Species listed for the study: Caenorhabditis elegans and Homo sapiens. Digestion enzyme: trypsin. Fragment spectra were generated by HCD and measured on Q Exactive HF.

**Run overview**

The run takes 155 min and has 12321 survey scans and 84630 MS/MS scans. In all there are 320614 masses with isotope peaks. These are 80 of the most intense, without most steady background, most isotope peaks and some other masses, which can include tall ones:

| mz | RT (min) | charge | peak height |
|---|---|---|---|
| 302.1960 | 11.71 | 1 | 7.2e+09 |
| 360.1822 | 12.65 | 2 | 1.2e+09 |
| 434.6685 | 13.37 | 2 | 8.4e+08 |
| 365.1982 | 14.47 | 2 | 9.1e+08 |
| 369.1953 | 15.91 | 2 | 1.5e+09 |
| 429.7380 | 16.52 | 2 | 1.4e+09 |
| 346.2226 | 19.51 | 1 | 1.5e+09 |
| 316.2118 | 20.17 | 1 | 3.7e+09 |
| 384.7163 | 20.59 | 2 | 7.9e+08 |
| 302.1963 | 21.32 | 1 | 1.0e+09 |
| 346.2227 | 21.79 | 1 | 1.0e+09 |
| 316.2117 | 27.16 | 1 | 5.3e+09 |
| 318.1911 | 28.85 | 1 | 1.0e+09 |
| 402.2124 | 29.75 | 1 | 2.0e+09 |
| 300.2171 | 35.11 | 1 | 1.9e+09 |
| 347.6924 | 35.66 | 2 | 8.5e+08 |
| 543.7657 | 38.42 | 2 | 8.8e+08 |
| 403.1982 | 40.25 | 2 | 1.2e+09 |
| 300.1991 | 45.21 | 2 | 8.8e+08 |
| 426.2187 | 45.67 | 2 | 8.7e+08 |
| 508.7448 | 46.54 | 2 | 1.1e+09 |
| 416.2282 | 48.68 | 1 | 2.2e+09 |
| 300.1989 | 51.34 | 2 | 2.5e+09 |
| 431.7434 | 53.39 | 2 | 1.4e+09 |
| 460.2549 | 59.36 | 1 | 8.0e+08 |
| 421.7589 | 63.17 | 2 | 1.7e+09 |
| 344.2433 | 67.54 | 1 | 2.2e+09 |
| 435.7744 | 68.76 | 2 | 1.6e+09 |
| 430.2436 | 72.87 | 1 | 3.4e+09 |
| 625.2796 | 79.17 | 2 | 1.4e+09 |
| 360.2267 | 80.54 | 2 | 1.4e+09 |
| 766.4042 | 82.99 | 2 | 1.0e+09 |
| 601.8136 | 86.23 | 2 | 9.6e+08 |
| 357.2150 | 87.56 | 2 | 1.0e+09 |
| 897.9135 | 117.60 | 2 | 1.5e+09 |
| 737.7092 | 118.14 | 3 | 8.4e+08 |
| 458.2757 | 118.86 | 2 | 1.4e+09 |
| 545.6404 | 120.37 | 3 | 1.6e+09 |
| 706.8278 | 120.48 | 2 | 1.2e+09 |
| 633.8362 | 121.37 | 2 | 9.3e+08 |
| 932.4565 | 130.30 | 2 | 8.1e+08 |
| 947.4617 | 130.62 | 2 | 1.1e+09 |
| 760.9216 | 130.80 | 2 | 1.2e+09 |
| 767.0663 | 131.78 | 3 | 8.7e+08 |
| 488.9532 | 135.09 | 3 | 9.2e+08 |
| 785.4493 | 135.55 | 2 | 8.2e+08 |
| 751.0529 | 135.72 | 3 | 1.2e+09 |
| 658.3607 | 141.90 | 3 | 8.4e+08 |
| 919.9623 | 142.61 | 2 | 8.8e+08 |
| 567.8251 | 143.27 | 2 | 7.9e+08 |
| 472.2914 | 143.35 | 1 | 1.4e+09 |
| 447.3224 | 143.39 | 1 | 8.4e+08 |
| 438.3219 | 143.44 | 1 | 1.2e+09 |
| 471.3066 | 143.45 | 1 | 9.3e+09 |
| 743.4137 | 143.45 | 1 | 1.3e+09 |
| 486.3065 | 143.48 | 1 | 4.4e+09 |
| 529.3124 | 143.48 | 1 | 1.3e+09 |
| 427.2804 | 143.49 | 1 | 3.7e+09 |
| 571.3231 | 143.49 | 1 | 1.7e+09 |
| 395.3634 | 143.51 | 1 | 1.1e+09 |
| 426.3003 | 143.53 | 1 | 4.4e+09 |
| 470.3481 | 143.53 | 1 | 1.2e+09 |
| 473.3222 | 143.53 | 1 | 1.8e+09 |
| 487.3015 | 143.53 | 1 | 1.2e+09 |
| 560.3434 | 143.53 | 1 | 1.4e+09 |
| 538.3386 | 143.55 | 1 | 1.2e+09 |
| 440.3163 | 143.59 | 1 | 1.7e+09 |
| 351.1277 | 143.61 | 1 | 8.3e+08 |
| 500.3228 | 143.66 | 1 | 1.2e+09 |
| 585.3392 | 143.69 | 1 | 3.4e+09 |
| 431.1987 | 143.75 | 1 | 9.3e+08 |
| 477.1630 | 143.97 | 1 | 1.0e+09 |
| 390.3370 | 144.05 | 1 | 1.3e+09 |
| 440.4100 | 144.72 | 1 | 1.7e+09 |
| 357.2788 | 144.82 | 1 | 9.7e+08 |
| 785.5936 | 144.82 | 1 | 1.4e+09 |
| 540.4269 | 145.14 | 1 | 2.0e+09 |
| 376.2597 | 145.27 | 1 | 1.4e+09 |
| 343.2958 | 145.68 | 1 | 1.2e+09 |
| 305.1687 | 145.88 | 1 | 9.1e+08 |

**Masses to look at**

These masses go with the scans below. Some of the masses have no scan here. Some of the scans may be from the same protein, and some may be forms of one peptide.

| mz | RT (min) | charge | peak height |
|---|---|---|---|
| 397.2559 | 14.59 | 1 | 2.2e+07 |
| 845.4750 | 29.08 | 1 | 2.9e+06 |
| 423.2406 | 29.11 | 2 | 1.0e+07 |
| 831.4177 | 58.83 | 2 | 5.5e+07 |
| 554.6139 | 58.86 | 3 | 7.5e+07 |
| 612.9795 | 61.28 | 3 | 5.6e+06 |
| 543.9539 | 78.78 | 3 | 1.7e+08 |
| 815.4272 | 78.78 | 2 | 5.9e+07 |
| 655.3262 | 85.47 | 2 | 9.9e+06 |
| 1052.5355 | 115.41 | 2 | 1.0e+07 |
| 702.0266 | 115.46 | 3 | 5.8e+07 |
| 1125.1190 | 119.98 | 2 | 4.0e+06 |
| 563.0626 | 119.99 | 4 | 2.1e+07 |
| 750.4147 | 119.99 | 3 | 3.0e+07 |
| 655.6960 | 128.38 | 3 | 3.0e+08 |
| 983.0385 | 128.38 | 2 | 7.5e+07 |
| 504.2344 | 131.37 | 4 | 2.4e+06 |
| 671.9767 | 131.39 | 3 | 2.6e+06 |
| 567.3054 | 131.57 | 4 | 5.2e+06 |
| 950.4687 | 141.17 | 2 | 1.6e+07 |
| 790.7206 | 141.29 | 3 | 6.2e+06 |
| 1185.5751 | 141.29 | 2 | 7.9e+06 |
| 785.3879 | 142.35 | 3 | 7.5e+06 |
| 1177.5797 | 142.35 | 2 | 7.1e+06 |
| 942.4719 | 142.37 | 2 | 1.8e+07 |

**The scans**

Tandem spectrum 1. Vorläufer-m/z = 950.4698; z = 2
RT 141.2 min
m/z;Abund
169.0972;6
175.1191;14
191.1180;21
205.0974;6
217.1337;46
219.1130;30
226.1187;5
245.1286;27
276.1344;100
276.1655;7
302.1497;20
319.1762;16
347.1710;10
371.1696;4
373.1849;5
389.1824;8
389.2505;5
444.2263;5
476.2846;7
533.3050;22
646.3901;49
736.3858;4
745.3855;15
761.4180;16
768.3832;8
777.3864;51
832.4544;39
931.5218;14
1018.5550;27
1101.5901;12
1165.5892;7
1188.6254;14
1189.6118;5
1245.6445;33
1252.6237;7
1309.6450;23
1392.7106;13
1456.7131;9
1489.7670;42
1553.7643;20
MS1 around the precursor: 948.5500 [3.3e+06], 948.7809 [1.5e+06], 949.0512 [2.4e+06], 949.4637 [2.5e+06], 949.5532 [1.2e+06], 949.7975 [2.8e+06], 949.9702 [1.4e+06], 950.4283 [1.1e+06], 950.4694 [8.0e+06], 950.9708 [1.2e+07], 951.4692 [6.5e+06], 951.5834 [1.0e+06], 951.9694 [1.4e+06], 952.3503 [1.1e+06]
What each peak is: [(175.12, "y1 +R"), (276.17, "y2 +T"), (389.25, "y3 +L"), (476.28, "y4 +S"), (533.31, "y5 +G"), (646.39, "y6 +L"), (761.42, "y7 +D"), (832.45, "y8 +A"), (931.52, "y9 +V"), (1018.56, "y10 +S"), (1165.59, "y11 +M(ox)"), (1252.62, "y12 +S"), (1309.65, "y13 +G"), (1456.71, "y14 +F"), (1553.76, "y15 +P"), (777.39, "y15^2+"), (219.11, "b2 +AF"), (276.13, "b3 +G"), (347.17, "b4 +A"), (444.23, "b5 +P"), (1101.59, "y11-CH4SO"), (1188.63, "y12-CH4SO"), (1245.64, "y13-CH4SO"), (1392.71, "y14-CH4SO"), (1489.77, "y15-CH4SO"), (745.39, "y15-CH4SO^2+"), (768.38, "y15-H2O^2+"), (191.12, "a2"), (319.18, "a4"), (169.10, "int(AP)"), (205.10, "int(FG)"), (217.13, "int(PF-CO)"), (226.12, "int(GAP)"), (245.13, "int(PF)"), (302.15, "int(PFG)"), (373.18, "int(FGAP)"), (389.18, "int(PFGS)")]
Peptide candidates:
1. AFGAPFGSM(ox)SVADLGSLTR (secure)
Protein: Paramyosin (unc-15, P10567)

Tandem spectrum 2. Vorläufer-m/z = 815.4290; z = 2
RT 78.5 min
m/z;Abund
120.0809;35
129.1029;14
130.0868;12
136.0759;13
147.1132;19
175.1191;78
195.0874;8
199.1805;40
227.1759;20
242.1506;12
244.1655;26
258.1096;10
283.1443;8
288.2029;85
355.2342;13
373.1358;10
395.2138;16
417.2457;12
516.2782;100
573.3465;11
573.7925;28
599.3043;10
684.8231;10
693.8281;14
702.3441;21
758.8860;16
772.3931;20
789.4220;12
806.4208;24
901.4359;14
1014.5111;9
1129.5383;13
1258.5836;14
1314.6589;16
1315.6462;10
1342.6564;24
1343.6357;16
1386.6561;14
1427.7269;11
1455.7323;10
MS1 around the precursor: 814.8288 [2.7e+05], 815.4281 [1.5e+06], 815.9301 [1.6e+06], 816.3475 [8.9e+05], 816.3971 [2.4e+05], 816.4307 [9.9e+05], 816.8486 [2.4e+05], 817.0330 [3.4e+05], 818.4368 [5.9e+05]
What each peak is: [(175.12, "y1 +R"), (288.20, "y2 +L"), (417.25, "y3 +E"), (573.35, "y4 +R"), (789.42, "y6 +SE"), (395.21, "y6^2+"), (516.28, "y8^2+ +LE"), (573.79, "y9^2+ +D"), (702.34, "y11^2+ +QE"), (758.89, "y12^2+ +L"), (227.18, "b2 +LL"), (355.23, "b3 +Q"), (599.30, "b5 +ED"), (1342.66, "b11"), (1455.73, "b12 +L"), (772.39, "y6-NH3"), (901.44, "y7-NH3"), (1258.58, "y10-NH3"), (1386.66, "y11-NH3"), (693.83, "y11-NH3^2+"), (199.18, "a2"), (1314.66, "a11"), (806.42, "precursor-H2O^2+"), (242.15, "int(LQ)"), (258.11, "int(QE)"), (373.14, "int(QED)")]
Peptide candidates:
1. LLQEDLESERELR (secure)
Protein: Paramyosin (unc-15, P10567)

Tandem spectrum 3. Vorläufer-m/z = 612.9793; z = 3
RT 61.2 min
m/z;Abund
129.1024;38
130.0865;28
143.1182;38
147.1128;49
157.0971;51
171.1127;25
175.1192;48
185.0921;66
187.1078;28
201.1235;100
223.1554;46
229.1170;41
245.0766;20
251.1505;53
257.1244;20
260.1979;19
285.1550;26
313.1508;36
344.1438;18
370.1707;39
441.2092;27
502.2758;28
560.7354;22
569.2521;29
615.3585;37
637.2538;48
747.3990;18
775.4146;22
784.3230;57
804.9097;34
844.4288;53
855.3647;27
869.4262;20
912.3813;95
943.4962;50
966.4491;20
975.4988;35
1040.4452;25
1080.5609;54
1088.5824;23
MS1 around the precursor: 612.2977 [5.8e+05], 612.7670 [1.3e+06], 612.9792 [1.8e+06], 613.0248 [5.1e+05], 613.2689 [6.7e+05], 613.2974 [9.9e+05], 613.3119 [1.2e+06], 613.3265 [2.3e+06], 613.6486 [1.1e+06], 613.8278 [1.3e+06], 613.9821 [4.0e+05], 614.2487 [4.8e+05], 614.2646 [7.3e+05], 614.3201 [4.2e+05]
What each peak is: [(175.12, "y1 +R"), (502.28, "y4 +AQQ"), (615.36, "y5 +L"), (844.43, "y7 +ND"), (943.50, "y8 +V"), (1080.56, "y9 +H"), (747.40, "y12^2+ +LNK(cm)"), (804.91, "y13^2+ +D"), (869.43, "y14^2+ +E"), (229.12, "b2 +VE"), (344.14, "b3 +D"), (975.50, "b8-H2O"), (201.12, "a2")]
Peptide candidates:
1. VEDLNK(cm)HVNDLAQQR (favoured)
Protein: Paramyosin (unc-15, P10567), if the peptide is right

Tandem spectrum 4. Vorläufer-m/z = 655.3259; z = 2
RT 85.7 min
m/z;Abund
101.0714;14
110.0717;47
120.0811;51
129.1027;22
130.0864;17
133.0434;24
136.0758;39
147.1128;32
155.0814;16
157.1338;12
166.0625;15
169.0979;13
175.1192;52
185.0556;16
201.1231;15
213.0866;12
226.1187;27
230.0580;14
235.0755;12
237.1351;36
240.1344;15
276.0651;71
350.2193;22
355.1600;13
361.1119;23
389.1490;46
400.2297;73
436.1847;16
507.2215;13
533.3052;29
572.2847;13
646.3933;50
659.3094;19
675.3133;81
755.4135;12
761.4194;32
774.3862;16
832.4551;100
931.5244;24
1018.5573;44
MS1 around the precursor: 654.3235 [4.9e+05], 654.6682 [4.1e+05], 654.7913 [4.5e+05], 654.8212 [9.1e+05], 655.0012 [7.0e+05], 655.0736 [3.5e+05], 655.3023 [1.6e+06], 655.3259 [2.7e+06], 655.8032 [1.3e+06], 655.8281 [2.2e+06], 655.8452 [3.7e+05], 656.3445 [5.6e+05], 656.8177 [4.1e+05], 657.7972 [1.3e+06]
Against scan 1, the neutral mass is about 590.29 Da lighter. Recurring here: that scan's y1, y5, y6, y7, y8, y9 and y10.
What each peak is: [(175.12, "y1 +R"), (533.31, "y5"), (646.39, "y6 +L"), (761.42, "y7 +D"), (832.46, "y8 +A"), (931.52, "y9 +V"), (1018.56, "y10 +S")]
Peptide candidates:
1. GSM(ox)SVADLGSLTR (secure)
Protein: Paramyosin (unc-15, P10567)

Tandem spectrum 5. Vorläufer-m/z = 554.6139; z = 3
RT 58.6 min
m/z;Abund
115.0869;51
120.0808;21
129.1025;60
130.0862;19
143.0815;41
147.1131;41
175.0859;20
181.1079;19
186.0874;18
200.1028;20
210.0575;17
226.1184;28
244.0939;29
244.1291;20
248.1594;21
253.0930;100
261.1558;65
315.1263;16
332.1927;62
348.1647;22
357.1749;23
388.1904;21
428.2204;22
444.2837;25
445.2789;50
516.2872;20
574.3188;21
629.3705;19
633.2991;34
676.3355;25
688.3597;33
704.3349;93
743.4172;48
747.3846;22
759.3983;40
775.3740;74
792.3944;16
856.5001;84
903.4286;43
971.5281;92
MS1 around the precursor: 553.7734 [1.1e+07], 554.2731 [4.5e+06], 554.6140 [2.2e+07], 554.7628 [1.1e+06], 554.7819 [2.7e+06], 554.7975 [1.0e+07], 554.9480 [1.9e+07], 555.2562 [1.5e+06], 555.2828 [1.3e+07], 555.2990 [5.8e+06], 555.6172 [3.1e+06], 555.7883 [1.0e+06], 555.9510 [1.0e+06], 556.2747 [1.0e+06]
What each peak is: [(147.11, "y1 +K"), (261.16, "y2 +N"), (332.19, "y3 +A"), (445.28, "y4 +L"), (574.32, "y5 +E"), (688.36, "y6 +N"), (759.40, "y7 +A"), (143.08, "b2 +AA"), (428.22, "b4 +ER"), (704.33, "b6 +FE"), (775.37, "b7 +A"), (388.19, "b7^2+"), (903.43, "b8 +Q"), (129.10, "y1-H2O"), (130.09, "y1-NH3"), (115.09, "a2"), (244.13, "a3"), (186.09, "int(AN)"), (200.10, "int(AQ)"), (244.09, "int(NE)"), (357.17, "int(NEL)"), (120.08, "Imm-F")]
Peptide candidates:
1. AAERFEAQANELANK (secure)
Protein: Paramyosin (unc-15, P10567)

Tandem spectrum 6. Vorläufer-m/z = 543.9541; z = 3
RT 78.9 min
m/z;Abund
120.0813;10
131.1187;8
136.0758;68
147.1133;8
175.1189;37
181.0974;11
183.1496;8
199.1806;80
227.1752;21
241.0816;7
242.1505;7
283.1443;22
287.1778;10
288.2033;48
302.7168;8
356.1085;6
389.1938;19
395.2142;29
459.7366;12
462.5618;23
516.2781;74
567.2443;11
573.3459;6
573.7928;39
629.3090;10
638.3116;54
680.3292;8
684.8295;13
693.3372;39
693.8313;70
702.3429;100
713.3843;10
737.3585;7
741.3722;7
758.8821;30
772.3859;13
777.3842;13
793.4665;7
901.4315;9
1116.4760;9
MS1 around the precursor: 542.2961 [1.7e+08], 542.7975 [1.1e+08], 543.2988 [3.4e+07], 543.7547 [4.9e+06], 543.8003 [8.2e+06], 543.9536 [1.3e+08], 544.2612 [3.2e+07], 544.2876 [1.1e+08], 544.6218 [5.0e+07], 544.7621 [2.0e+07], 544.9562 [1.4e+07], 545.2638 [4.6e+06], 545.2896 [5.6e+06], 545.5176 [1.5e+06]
The same neutral mass as scan 2, at another charge and at about the same time. Recurring here: that scan's y1, y2, y4, y6^2+, y8^2+, y9^2+, y11^2+ and y12^2+.
What each peak is: [(175.12, "y1 +R"), (288.20, "y2 +L"), (573.35, "y4 +RE"), (287.18, "y4^2+"), (395.21, "y6^2+ +SE"), (459.74, "y7^2+ +E"), (516.28, "y8^2+ +L"), (573.79, "y9^2+ +D"), (638.31, "y10^2+ +E"), (702.34, "y11^2+ +Q"), (758.88, "y12^2+ +L"), (227.18, "b2 +LL"), (901.43, "y7-NH3"), (629.31, "y10-H2O^2+"), (693.34, "y11-H2O^2+"), (693.83, "y11-NH3^2+"), (199.18, "a2"), (242.15, "int(LQ)")]
Peptide candidates:
1. LLQEDLESERELR (secure)
Protein: Paramyosin (unc-15, P10567)

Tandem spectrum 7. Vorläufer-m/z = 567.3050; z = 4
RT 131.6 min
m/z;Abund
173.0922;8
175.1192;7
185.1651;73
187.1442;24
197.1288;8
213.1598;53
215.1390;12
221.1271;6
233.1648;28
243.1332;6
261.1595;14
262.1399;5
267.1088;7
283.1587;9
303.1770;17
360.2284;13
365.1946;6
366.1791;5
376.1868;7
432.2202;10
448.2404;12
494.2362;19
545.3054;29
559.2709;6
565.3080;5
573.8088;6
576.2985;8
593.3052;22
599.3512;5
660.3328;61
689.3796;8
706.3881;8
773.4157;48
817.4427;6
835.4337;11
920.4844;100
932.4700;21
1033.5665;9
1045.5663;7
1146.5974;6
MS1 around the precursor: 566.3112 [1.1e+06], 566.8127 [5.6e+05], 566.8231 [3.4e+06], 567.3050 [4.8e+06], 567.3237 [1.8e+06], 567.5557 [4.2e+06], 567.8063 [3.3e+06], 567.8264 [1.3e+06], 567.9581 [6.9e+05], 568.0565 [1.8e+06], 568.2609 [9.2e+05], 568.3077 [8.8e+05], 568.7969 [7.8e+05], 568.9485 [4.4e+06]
What each peak is: [(262.14, "y2 +DK"), (448.24, "y3 +K(cm)"), (576.30, "y4 +Q"), (689.38, "y5 +L"), (817.44, "y6 +Q"), (932.47, "y7 +D"), (1146.60, "y9 +TI"), (573.81, "y9^2+"), (365.19, "b3 +VQH"), (494.24, "b4 +E"), (593.31, "b5 +V"), (706.39, "b6 +I"), (835.43, "b7 +E"), (559.27, "y4-NH3"), (565.31, "a5"), (366.18, "int(HEV)")]
Peptide candidates:
1. VQHEVIELTATIDQLQK(cm)DK (favoured)
Protein: Paramyosin (unc-15, P10567), if the peptide is right

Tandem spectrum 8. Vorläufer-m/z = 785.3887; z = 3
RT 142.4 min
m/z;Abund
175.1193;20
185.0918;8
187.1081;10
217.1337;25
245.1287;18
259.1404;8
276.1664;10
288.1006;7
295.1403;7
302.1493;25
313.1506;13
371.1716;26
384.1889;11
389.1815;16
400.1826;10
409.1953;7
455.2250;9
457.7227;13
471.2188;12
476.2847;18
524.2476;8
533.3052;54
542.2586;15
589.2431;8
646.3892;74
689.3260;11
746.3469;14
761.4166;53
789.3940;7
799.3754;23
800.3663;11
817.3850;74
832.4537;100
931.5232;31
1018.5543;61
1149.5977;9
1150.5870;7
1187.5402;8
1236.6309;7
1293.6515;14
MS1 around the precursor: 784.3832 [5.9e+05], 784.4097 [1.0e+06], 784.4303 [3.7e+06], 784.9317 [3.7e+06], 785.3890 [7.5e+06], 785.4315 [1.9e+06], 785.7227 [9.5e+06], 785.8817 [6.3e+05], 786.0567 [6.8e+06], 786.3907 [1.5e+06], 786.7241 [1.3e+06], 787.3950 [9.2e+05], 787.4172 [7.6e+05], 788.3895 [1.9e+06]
Compared with scan 1, the neutral mass is about 454.22 Da heavier. Shared peaks include scan 1's y2, y4, y5, y6, y7, y8, y9 and y10.
What each peak is: [(175.12, "y1 +R"), (276.17, "y2 +T"), (476.28, "y4 +SL"), (533.31, "y5 +G"), (646.39, "y6 +L"), (761.42, "y7 +D"), (832.45, "y8 +A"), (931.52, "y9 +V"), (1018.55, "y10 +S"), (1149.60, "y11 +M"), (1236.63, "y12 +S"), (1293.65, "y13 +G"), (185.09, "b2 +SP"), (400.18, "b4 +SQ"), (471.22, "b5 +A"), (542.26, "b6 +A"), (689.33, "b7 +F"), (746.35, "b8 +G"), (817.39, "b9 +A"), (259.14, "y2-NH3"), (524.25, "b6-H2O"), (799.38, "b9-H2O"), (800.37, "b9-NH3"), (1187.54, "b13-H2O"), (789.39, "a9"), (187.11, "int(SV)"), (217.13, "int(PF-CO)"), (245.13, "int(PF)"), (295.14, "int(PSQ-H2O)"), (302.15, "int(PFG)"), (313.15, "int(PSQ)"), (384.19, "int(PSQA)"), (389.18, "int(PFGS)"), (455.23, "int(PSQAA)")]
Peptide candidates:
1. SPSQAAFGAPFGSMSVADLGSLTR (secure)
Protein: Paramyosin (unc-15, P10567)

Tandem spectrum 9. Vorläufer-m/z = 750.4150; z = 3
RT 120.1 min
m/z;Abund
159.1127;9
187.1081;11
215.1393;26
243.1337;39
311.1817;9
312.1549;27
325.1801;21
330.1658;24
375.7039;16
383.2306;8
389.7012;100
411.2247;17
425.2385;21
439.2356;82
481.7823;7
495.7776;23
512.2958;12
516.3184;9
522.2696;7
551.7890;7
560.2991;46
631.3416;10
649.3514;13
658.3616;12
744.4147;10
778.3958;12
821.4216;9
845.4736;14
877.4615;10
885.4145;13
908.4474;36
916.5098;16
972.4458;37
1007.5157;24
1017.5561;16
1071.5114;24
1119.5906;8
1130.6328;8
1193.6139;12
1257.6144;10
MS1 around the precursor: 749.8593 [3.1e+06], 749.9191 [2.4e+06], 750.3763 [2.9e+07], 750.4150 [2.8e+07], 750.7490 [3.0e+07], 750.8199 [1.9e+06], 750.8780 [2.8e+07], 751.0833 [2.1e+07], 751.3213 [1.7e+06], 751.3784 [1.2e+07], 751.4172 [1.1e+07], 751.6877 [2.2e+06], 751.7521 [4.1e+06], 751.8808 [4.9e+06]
What each peak is: [(516.32, "y4"), (631.34, "y5 +D"), (845.47, "y7 +TI"), (916.51, "y8 +A"), (1017.56, "y9 +T"), (1130.63, "y10 +L"), (512.30, "b4"), (649.35, "b5 +H"), (325.18, "b5^2+"), (778.40, "b6 +E"), (389.70, "b6^2+"), (877.46, "b7 +V"), (439.24, "b7^2+"), (495.78, "b8^2+ +I"), (1119.59, "b9 +E"), (560.30, "b9^2+"), (551.79, "b9-NH3^2+"), (658.36, "b11-H2O^2+"), (215.14, "int(LT)")]
Peptide candidates:
1. QRVQHEVIELTATIDQLQK (secure)
Protein: Paramyosin (unc-15, P10567)
Probable second peptide in the scan: LESVVSSFESIM(ox)R (2+, m/z 750.38): b2 243.13, b3 330.17, y4 522.27, y7 885.41, y8 972.45, y9 1071.51, y11 1257.61

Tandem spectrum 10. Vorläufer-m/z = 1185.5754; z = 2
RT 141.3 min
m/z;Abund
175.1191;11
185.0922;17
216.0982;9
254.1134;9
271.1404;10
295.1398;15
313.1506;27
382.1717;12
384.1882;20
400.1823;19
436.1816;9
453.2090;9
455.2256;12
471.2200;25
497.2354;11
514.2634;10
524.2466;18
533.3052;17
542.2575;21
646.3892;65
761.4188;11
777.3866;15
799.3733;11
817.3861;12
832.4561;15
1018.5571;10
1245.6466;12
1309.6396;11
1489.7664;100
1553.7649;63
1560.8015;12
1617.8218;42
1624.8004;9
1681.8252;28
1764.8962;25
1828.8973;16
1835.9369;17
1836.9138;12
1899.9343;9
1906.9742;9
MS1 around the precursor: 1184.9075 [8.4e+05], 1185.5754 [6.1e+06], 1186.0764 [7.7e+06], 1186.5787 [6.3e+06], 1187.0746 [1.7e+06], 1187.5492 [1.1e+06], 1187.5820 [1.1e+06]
Relative to scan 8, the neutral mass is about 15.99 Da heavier. Recurring here: that scan's b6, b9, y1, y5, y6, y7, y8 and y10. Moved by the same mass: that scan's y13 to 1309.64.
What each peak is: [(175.12, "y1 +R"), (533.31, "y5"), (646.39, "y6 +L"), (761.42, "y7 +D"), (832.46, "y8 +A"), (1018.56, "y10 +SV"), (1309.64, "y13 +GSM(ox)"), (1553.76, "y15 +PF"), (777.39, "y15^2+"), (1624.80, "y16 +A"), (1681.83, "y17 +G"), (1828.90, "y18 +F"), (1899.93, "y19 +A"), (185.09, "b2 +SP"), (400.18, "b4 +SQ"), (471.22, "b5 +A"), (542.26, "b6 +A"), (817.39, "b9 +FGA"), (1245.65, "y13-CH4SO"), (1489.77, "y15-CH4SO"), (1560.80, "y16-CH4SO"), (1617.82, "y17-CH4SO"), (1764.90, "y18-CH4SO"), (1835.94, "y19-CH4SO"), (1906.97, "y20-CH4SO"), (254.11, "b3-H2O"), (382.17, "b4-H2O"), (453.21, "b5-H2O"), (524.25, "b6-H2O"), (799.37, "b9-H2O"), (514.26, "a6"), (216.10, "int(SQ)"), (271.14, "int(QAA)"), (295.14, "int(PSQ-H2O)"), (313.15, "int(PSQ)"), (384.19, "int(PSQA)"), (455.23, "int(PSQAA)")]
Peptide candidates:
1. SPSQAAFGAPFGSM(ox)SVADLGSLTR (secure)
Protein: Paramyosin (unc-15, P10567)

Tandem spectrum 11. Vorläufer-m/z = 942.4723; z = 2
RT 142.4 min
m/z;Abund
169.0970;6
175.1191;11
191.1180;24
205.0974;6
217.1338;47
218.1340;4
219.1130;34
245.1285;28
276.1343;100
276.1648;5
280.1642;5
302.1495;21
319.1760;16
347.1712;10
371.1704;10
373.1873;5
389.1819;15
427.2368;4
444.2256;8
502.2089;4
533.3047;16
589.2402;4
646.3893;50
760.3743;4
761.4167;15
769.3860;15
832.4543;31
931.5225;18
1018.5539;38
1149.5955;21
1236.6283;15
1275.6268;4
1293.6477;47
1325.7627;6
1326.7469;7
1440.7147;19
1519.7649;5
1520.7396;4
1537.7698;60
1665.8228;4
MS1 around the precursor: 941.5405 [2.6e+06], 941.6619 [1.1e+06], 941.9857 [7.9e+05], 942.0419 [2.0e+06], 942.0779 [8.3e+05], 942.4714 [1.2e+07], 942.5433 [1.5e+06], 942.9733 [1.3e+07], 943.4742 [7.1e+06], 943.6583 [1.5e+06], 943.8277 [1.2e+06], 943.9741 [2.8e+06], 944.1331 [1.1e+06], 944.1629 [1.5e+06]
Relative to scan 1, this peptide measures about 15.99 Da lighter. Shared peaks include that scan's y1, y2, y5, y6, y7, y8, y9 and y10. Shifted by that mass: that scan's y11 to 1149.60, y12 to 1236.63, y13 to 1293.65, y14 to 1440.71, y15 to 1537.77.
What each peak is: [(175.12, "y1 +R"), (276.16, "y2 +T"), (533.30, "y5 +GSL"), (646.39, "y6 +L"), (761.42, "y7 +D"), (832.45, "y8 +A"), (931.52, "y9 +V"), (1018.55, "y10 +S"), (1149.60, "y11 +M"), (1236.63, "y12 +S"), (1293.65, "y13 +G"), (1440.71, "y14 +F"), (1537.77, "y15 +P"), (769.39, "y15^2+"), (1665.82, "y17 +GA"), (219.11, "b2 +AF"), (276.13, "b3 +G"), (347.17, "b4 +A"), (444.23, "b5 +P"), (1275.63, "y13-H2O"), (1519.76, "y15-H2O"), (1520.74, "y15-NH3"), (191.12, "a2"), (319.18, "a4"), (169.10, "int(AP)"), (205.10, "int(FG)"), (217.13, "int(PF-CO)"), (245.13, "int(PF)"), (302.15, "int(PFG)"), (373.19, "int(FGAP)"), (389.18, "int(PFGS)")]
Peptide candidates:
1. AFGAPFGSMSVADLGSLTR (secure)
Protein: Paramyosin (unc-15, P10567)

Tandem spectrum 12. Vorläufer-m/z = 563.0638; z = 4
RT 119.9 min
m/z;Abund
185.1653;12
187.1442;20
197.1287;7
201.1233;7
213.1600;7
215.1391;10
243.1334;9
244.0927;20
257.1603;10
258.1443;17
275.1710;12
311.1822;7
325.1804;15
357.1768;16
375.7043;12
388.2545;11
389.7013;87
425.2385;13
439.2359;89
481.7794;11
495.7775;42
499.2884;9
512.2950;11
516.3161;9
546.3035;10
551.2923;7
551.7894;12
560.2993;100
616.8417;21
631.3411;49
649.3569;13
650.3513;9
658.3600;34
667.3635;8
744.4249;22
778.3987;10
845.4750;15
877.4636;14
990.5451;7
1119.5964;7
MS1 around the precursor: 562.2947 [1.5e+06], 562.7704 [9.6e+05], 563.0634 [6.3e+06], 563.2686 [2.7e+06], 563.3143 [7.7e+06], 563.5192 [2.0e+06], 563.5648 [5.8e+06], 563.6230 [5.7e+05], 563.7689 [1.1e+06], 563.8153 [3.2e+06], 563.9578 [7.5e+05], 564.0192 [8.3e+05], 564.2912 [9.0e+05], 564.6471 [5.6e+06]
Same neutral mass as scan 9, at another charge and at about the same time. The peaks in common include scan 9's b7, b7^2+, b8^2+, b9, b9^2+, y4, y5 and y7.
What each peak is: [(275.17, "y2 +QK"), (388.25, "y3 +L"), (516.32, "y4 +Q"), (631.34, "y5 +D"), (744.42, "y6 +I"), (845.48, "y7 +T"), (512.30, "b4"), (649.36, "b5 +H"), (325.18, "b5^2+"), (778.40, "b6 +E"), (389.70, "b6^2+"), (877.46, "b7 +V"), (439.24, "b7^2+"), (990.55, "b8 +I"), (495.78, "b8^2+"), (1119.60, "b9 +E"), (560.30, "b9^2+"), (616.84, "b10^2+ +L"), (667.36, "b11^2+ +T"), (257.16, "y2-H2O"), (258.14, "y2-NH3"), (499.29, "y4-NH3"), (551.29, "b9-H2O^2+"), (551.79, "b9-NH3^2+"), (658.36, "b11-H2O^2+"), (185.17, "int(VI-CO)"), (187.14, "int(LT-CO)"), (197.13, "int(LT-H2O)"), (213.16, "int(VI)"), (215.14, "int(LT)"), (243.13, "int(IE)"), (244.09, "int(DQ)"), (357.18, "int(IDQ)")]
Peptide candidates:
1. QRVQHEVIELTATIDQLQK (secure)
Protein: Paramyosin (unc-15, P10567)

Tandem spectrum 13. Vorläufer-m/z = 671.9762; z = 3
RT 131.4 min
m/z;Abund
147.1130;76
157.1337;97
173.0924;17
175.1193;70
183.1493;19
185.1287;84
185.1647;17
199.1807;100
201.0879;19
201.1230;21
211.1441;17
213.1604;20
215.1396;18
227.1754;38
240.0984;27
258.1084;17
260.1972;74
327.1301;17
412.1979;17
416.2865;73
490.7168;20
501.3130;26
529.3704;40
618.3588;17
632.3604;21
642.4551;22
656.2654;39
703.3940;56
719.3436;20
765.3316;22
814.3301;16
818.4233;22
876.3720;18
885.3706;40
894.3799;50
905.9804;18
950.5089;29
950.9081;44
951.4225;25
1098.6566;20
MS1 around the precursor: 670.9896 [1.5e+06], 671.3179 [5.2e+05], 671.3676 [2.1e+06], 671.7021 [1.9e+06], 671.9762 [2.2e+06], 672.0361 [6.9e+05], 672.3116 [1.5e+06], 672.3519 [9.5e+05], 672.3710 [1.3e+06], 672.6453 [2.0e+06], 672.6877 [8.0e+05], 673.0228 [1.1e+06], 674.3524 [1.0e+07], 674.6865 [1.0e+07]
What each peak is: [(175.12, "y1 +R"), (501.31, "y4 +NVL"), (632.36, "y5 +M"), (703.39, "y6 +A"), (818.42, "y7 +D"), (765.33, "y13^2+"), (894.38, "y15^2+ +EE"), (950.91, "y16^2+ +L"), (227.18, "b2 +LL"), (885.37, "y15-H2O^2+"), (199.18, "a2")]
Peptide candidates:
1. LLEESQLESEDAMNVLR with a calcium ion in place of two protons (+37.947 Da); the site is not settled (probable)
Protein: Paramyosin (unc-15, P10567)

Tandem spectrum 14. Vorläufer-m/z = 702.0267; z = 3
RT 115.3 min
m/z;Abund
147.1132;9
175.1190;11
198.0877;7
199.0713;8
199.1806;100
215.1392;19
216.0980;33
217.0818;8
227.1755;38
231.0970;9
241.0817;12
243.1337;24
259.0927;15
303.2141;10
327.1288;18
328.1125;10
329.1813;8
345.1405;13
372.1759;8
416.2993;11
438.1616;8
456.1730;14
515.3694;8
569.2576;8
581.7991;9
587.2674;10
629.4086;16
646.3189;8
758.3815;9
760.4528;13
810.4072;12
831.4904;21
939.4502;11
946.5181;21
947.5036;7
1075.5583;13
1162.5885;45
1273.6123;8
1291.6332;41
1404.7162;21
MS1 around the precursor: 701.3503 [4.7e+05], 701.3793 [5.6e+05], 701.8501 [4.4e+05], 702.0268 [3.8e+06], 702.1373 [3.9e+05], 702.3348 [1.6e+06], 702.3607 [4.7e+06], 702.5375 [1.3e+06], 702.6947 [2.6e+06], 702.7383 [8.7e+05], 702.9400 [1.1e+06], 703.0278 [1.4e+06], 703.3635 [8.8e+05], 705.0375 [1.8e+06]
Compared with scan 13, the neutral mass is about 90.15 Da heavier. Recurring here: scan 13's b2. Moved by the same mass, divided by the ion's charge: scan 13's y13^2+ to 810.41 (y14^2+ here), y15^2+ to 939.45 (y16^2+ here).
What each peak is: [(147.11, "y1 +K"), (303.21, "y2 +R"), (416.30, "y3 +L"), (515.37, "y4 +V"), (629.41, "y5 +N"), (760.45, "y6 +M"), (831.49, "y7 +A"), (946.52, "y8 +D"), (1075.56, "y9 +E"), (1162.59, "y10 +S"), (581.80, "y10^2+"), (1291.63, "y11 +E"), (646.32, "y11^2+"), (1404.72, "y12 +L"), (810.41, "y14^2+ +SQ"), (939.45, "y16^2+ +EE"), (227.18, "b2 +LL"), (1273.61, "y11-H2O"), (758.38, "y13-NH3^2+"), (199.18, "a2"), (198.09, "int(SQ-H2O)"), (199.07, "int(ES-H2O)"), (215.14, "int(LE-CO)"), (216.10, "int(SQ)"), (217.08, "int(ES)"), (231.10, "int(EE-CO)"), (241.08, "int(EE-H2O)"), (243.13, "int(LE)"), (259.09, "int(EE)"), (327.13, "int(ESQ-H2O)"), (329.18, "int(SQL)"), (345.14, "int(ESQ)"), (372.18, "int(LEE)")]
Peptide candidates:
1. LLEESQLESEDAMNVLRK (secure)
Protein: Paramyosin (unc-15, P10567)

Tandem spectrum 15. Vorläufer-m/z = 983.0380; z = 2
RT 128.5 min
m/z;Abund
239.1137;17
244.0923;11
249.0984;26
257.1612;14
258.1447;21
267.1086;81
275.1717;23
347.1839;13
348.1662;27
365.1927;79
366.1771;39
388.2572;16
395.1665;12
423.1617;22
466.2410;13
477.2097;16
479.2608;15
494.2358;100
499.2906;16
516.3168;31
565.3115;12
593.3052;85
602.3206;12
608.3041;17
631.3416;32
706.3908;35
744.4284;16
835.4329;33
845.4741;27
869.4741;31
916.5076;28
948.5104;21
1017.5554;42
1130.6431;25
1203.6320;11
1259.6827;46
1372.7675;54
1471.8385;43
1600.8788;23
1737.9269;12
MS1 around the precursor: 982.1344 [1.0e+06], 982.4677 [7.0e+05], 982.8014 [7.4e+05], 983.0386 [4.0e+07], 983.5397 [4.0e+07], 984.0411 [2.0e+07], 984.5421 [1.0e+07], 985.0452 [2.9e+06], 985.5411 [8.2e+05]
Relative to scan 9, the neutral mass is about 284.16 Da lighter. Recurring here: that scan's y4, y5, y7, y8, y9 and y10. Shifted by that mass: scan 9's b5 to 365.19 (b3 here), b6 to 494.24 (b4 here), b7 to 593.31 (b5 here), b9 to 835.43 (b7 here).
What each peak is: [(275.17, "y2 +QK"), (388.26, "y3 +L"), (516.32, "y4 +Q"), (631.34, "y5 +D"), (744.43, "y6 +I"), (845.47, "y7 +T"), (916.51, "y8 +A"), (1017.56, "y9 +T"), (1130.64, "y10 +L"), (1259.68, "y11 +E"), (1372.77, "y12 +I"), (1471.84, "y13 +V"), (1600.88, "y14 +E"), (1737.93, "y15 +H"), (869.47, "y15^2+"), (365.19, "b3 +VQH"), (494.24, "b4 +E"), (593.31, "b5 +V"), (706.39, "b6 +I"), (835.43, "b7 +E"), (948.51, "b8 +L"), (257.16, "y2-H2O"), (258.14, "y2-NH3"), (499.29, "y4-NH3"), (347.18, "b3-H2O"), (348.17, "b3-NH3"), (477.21, "b4-NH3"), (1203.63, "b11-H2O"), (602.32, "b11-H2O^2+"), (466.24, "a4"), (565.31, "a5"), (239.11, "int(HE-CO)"), (244.09, "int(DQ)"), (249.10, "int(HE-H2O)"), (267.11, "int(HE)"), (366.18, "int(HEV)"), (395.17, "int(QHE)"), (479.26, "int(HEVI)")]
Peptide candidates:
1. VQHEVIELTATIDQLQK (secure)
Protein: Paramyosin (unc-15, P10567)

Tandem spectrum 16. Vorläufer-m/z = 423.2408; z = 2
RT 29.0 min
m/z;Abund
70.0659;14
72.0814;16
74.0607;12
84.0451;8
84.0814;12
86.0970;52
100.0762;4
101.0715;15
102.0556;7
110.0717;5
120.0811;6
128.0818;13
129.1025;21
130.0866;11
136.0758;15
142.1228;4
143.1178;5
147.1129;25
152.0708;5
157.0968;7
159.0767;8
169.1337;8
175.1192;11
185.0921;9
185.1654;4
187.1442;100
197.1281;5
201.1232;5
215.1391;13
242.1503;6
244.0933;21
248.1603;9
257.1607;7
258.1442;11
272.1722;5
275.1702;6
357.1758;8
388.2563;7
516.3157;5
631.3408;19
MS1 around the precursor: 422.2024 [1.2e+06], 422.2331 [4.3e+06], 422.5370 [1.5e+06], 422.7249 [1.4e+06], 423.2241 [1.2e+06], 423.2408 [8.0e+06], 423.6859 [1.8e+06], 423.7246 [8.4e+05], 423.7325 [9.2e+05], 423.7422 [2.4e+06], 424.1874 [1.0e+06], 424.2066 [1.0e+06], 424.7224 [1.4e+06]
Relative to scan 15, this peptide measures about 1119.59 Da lighter. Shared peaks include scan 15's y2, y3, y4 and y5.
What each peak is: [(147.11, "y1 +K"), (275.17, "y2 +Q"), (388.26, "y3 +L"), (516.32, "y4 +Q"), (631.34, "y5 +D"), (215.14, "b2 +TI"), (129.10, "y1-H2O"), (130.09, "y1-NH3"), (257.16, "y2-H2O"), (258.14, "y2-NH3"), (197.13, "b2-H2O"), (74.06, "a1"), (187.14, "a2"), (242.15, "int(QL)"), (244.09, "int(DQ)"), (357.18, "int(IDQ)"), (84.05, "Imm-Q-NH3"), (84.08, "Imm-K-NH3"), (86.10, "Imm-L/I"), (101.07, "Imm-Q")]
Peptide candidates:
1. TIDQLQK (secure)
Protein: Paramyosin (unc-15, P10567)

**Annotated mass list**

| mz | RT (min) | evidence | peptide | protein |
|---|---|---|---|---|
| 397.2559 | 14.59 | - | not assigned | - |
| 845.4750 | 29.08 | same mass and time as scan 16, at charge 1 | TIDQLQK | unc-15 |
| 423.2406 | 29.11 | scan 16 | TIDQLQK | unc-15 |
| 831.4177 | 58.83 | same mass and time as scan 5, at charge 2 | AAERFEAQANELANK | unc-15 |
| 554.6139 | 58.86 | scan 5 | AAERFEAQANELANK | unc-15 |
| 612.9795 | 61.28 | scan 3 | VEDLNK(cm)HVNDLAQQR (uncertain) | unc-15, if the peptide is right |
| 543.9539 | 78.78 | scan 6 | LLQEDLESERELR | unc-15 |
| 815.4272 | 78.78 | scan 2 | LLQEDLESERELR | unc-15 |
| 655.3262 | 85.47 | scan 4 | GSM(ox)SVADLGSLTR | unc-15 |
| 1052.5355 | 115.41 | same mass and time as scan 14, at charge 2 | LLEESQLESEDAMNVLRK | unc-15 |
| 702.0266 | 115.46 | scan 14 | LLEESQLESEDAMNVLRK | unc-15 |
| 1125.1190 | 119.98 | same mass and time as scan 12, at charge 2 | QRVQHEVIELTATIDQLQK | unc-15 |
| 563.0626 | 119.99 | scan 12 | QRVQHEVIELTATIDQLQK | unc-15 |
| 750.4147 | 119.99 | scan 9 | QRVQHEVIELTATIDQLQK | unc-15 |
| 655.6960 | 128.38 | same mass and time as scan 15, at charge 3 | VQHEVIELTATIDQLQK | unc-15 |
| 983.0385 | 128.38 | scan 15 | VQHEVIELTATIDQLQK | unc-15 |
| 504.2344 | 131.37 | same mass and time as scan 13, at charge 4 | LLEESQLESEDAMNVLR, carrying a calcium ion in place of two protons (+37.947 Da) at an undetermined site | unc-15 |
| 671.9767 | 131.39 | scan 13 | LLEESQLESEDAMNVLR + a calcium ion in place of two protons (+37.947 Da) (site open) | unc-15 |
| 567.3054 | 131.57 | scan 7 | VQHEVIELTATIDQLQK(cm)DK (uncertain) | unc-15, if the peptide is right |
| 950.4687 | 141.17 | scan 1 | AFGAPFGSM(ox)SVADLGSLTR | unc-15 |
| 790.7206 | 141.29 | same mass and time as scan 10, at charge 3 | SPSQAAFGAPFGSM(ox)SVADLGSLTR | unc-15 |
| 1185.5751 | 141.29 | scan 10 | SPSQAAFGAPFGSM(ox)SVADLGSLTR | unc-15 |
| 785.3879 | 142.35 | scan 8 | SPSQAAFGAPFGSMSVADLGSLTR | unc-15 |
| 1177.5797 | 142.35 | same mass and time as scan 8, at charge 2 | SPSQAAFGAPFGSMSVADLGSLTR | unc-15 |
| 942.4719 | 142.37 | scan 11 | AFGAPFGSMSVADLGSLTR | unc-15 |

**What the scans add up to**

- Scans 1, 2, 4, 5, 6, 8, 9, 10, 11, 12, 13, 14, 15 and 16: 10 peptides of Paramyosin (unc-15, P10567). These scans cover residues 14-37, 44-56, 104-121, 149-167 and 175-189 of its 872 residues. Scans 3 and 7 may belong here too.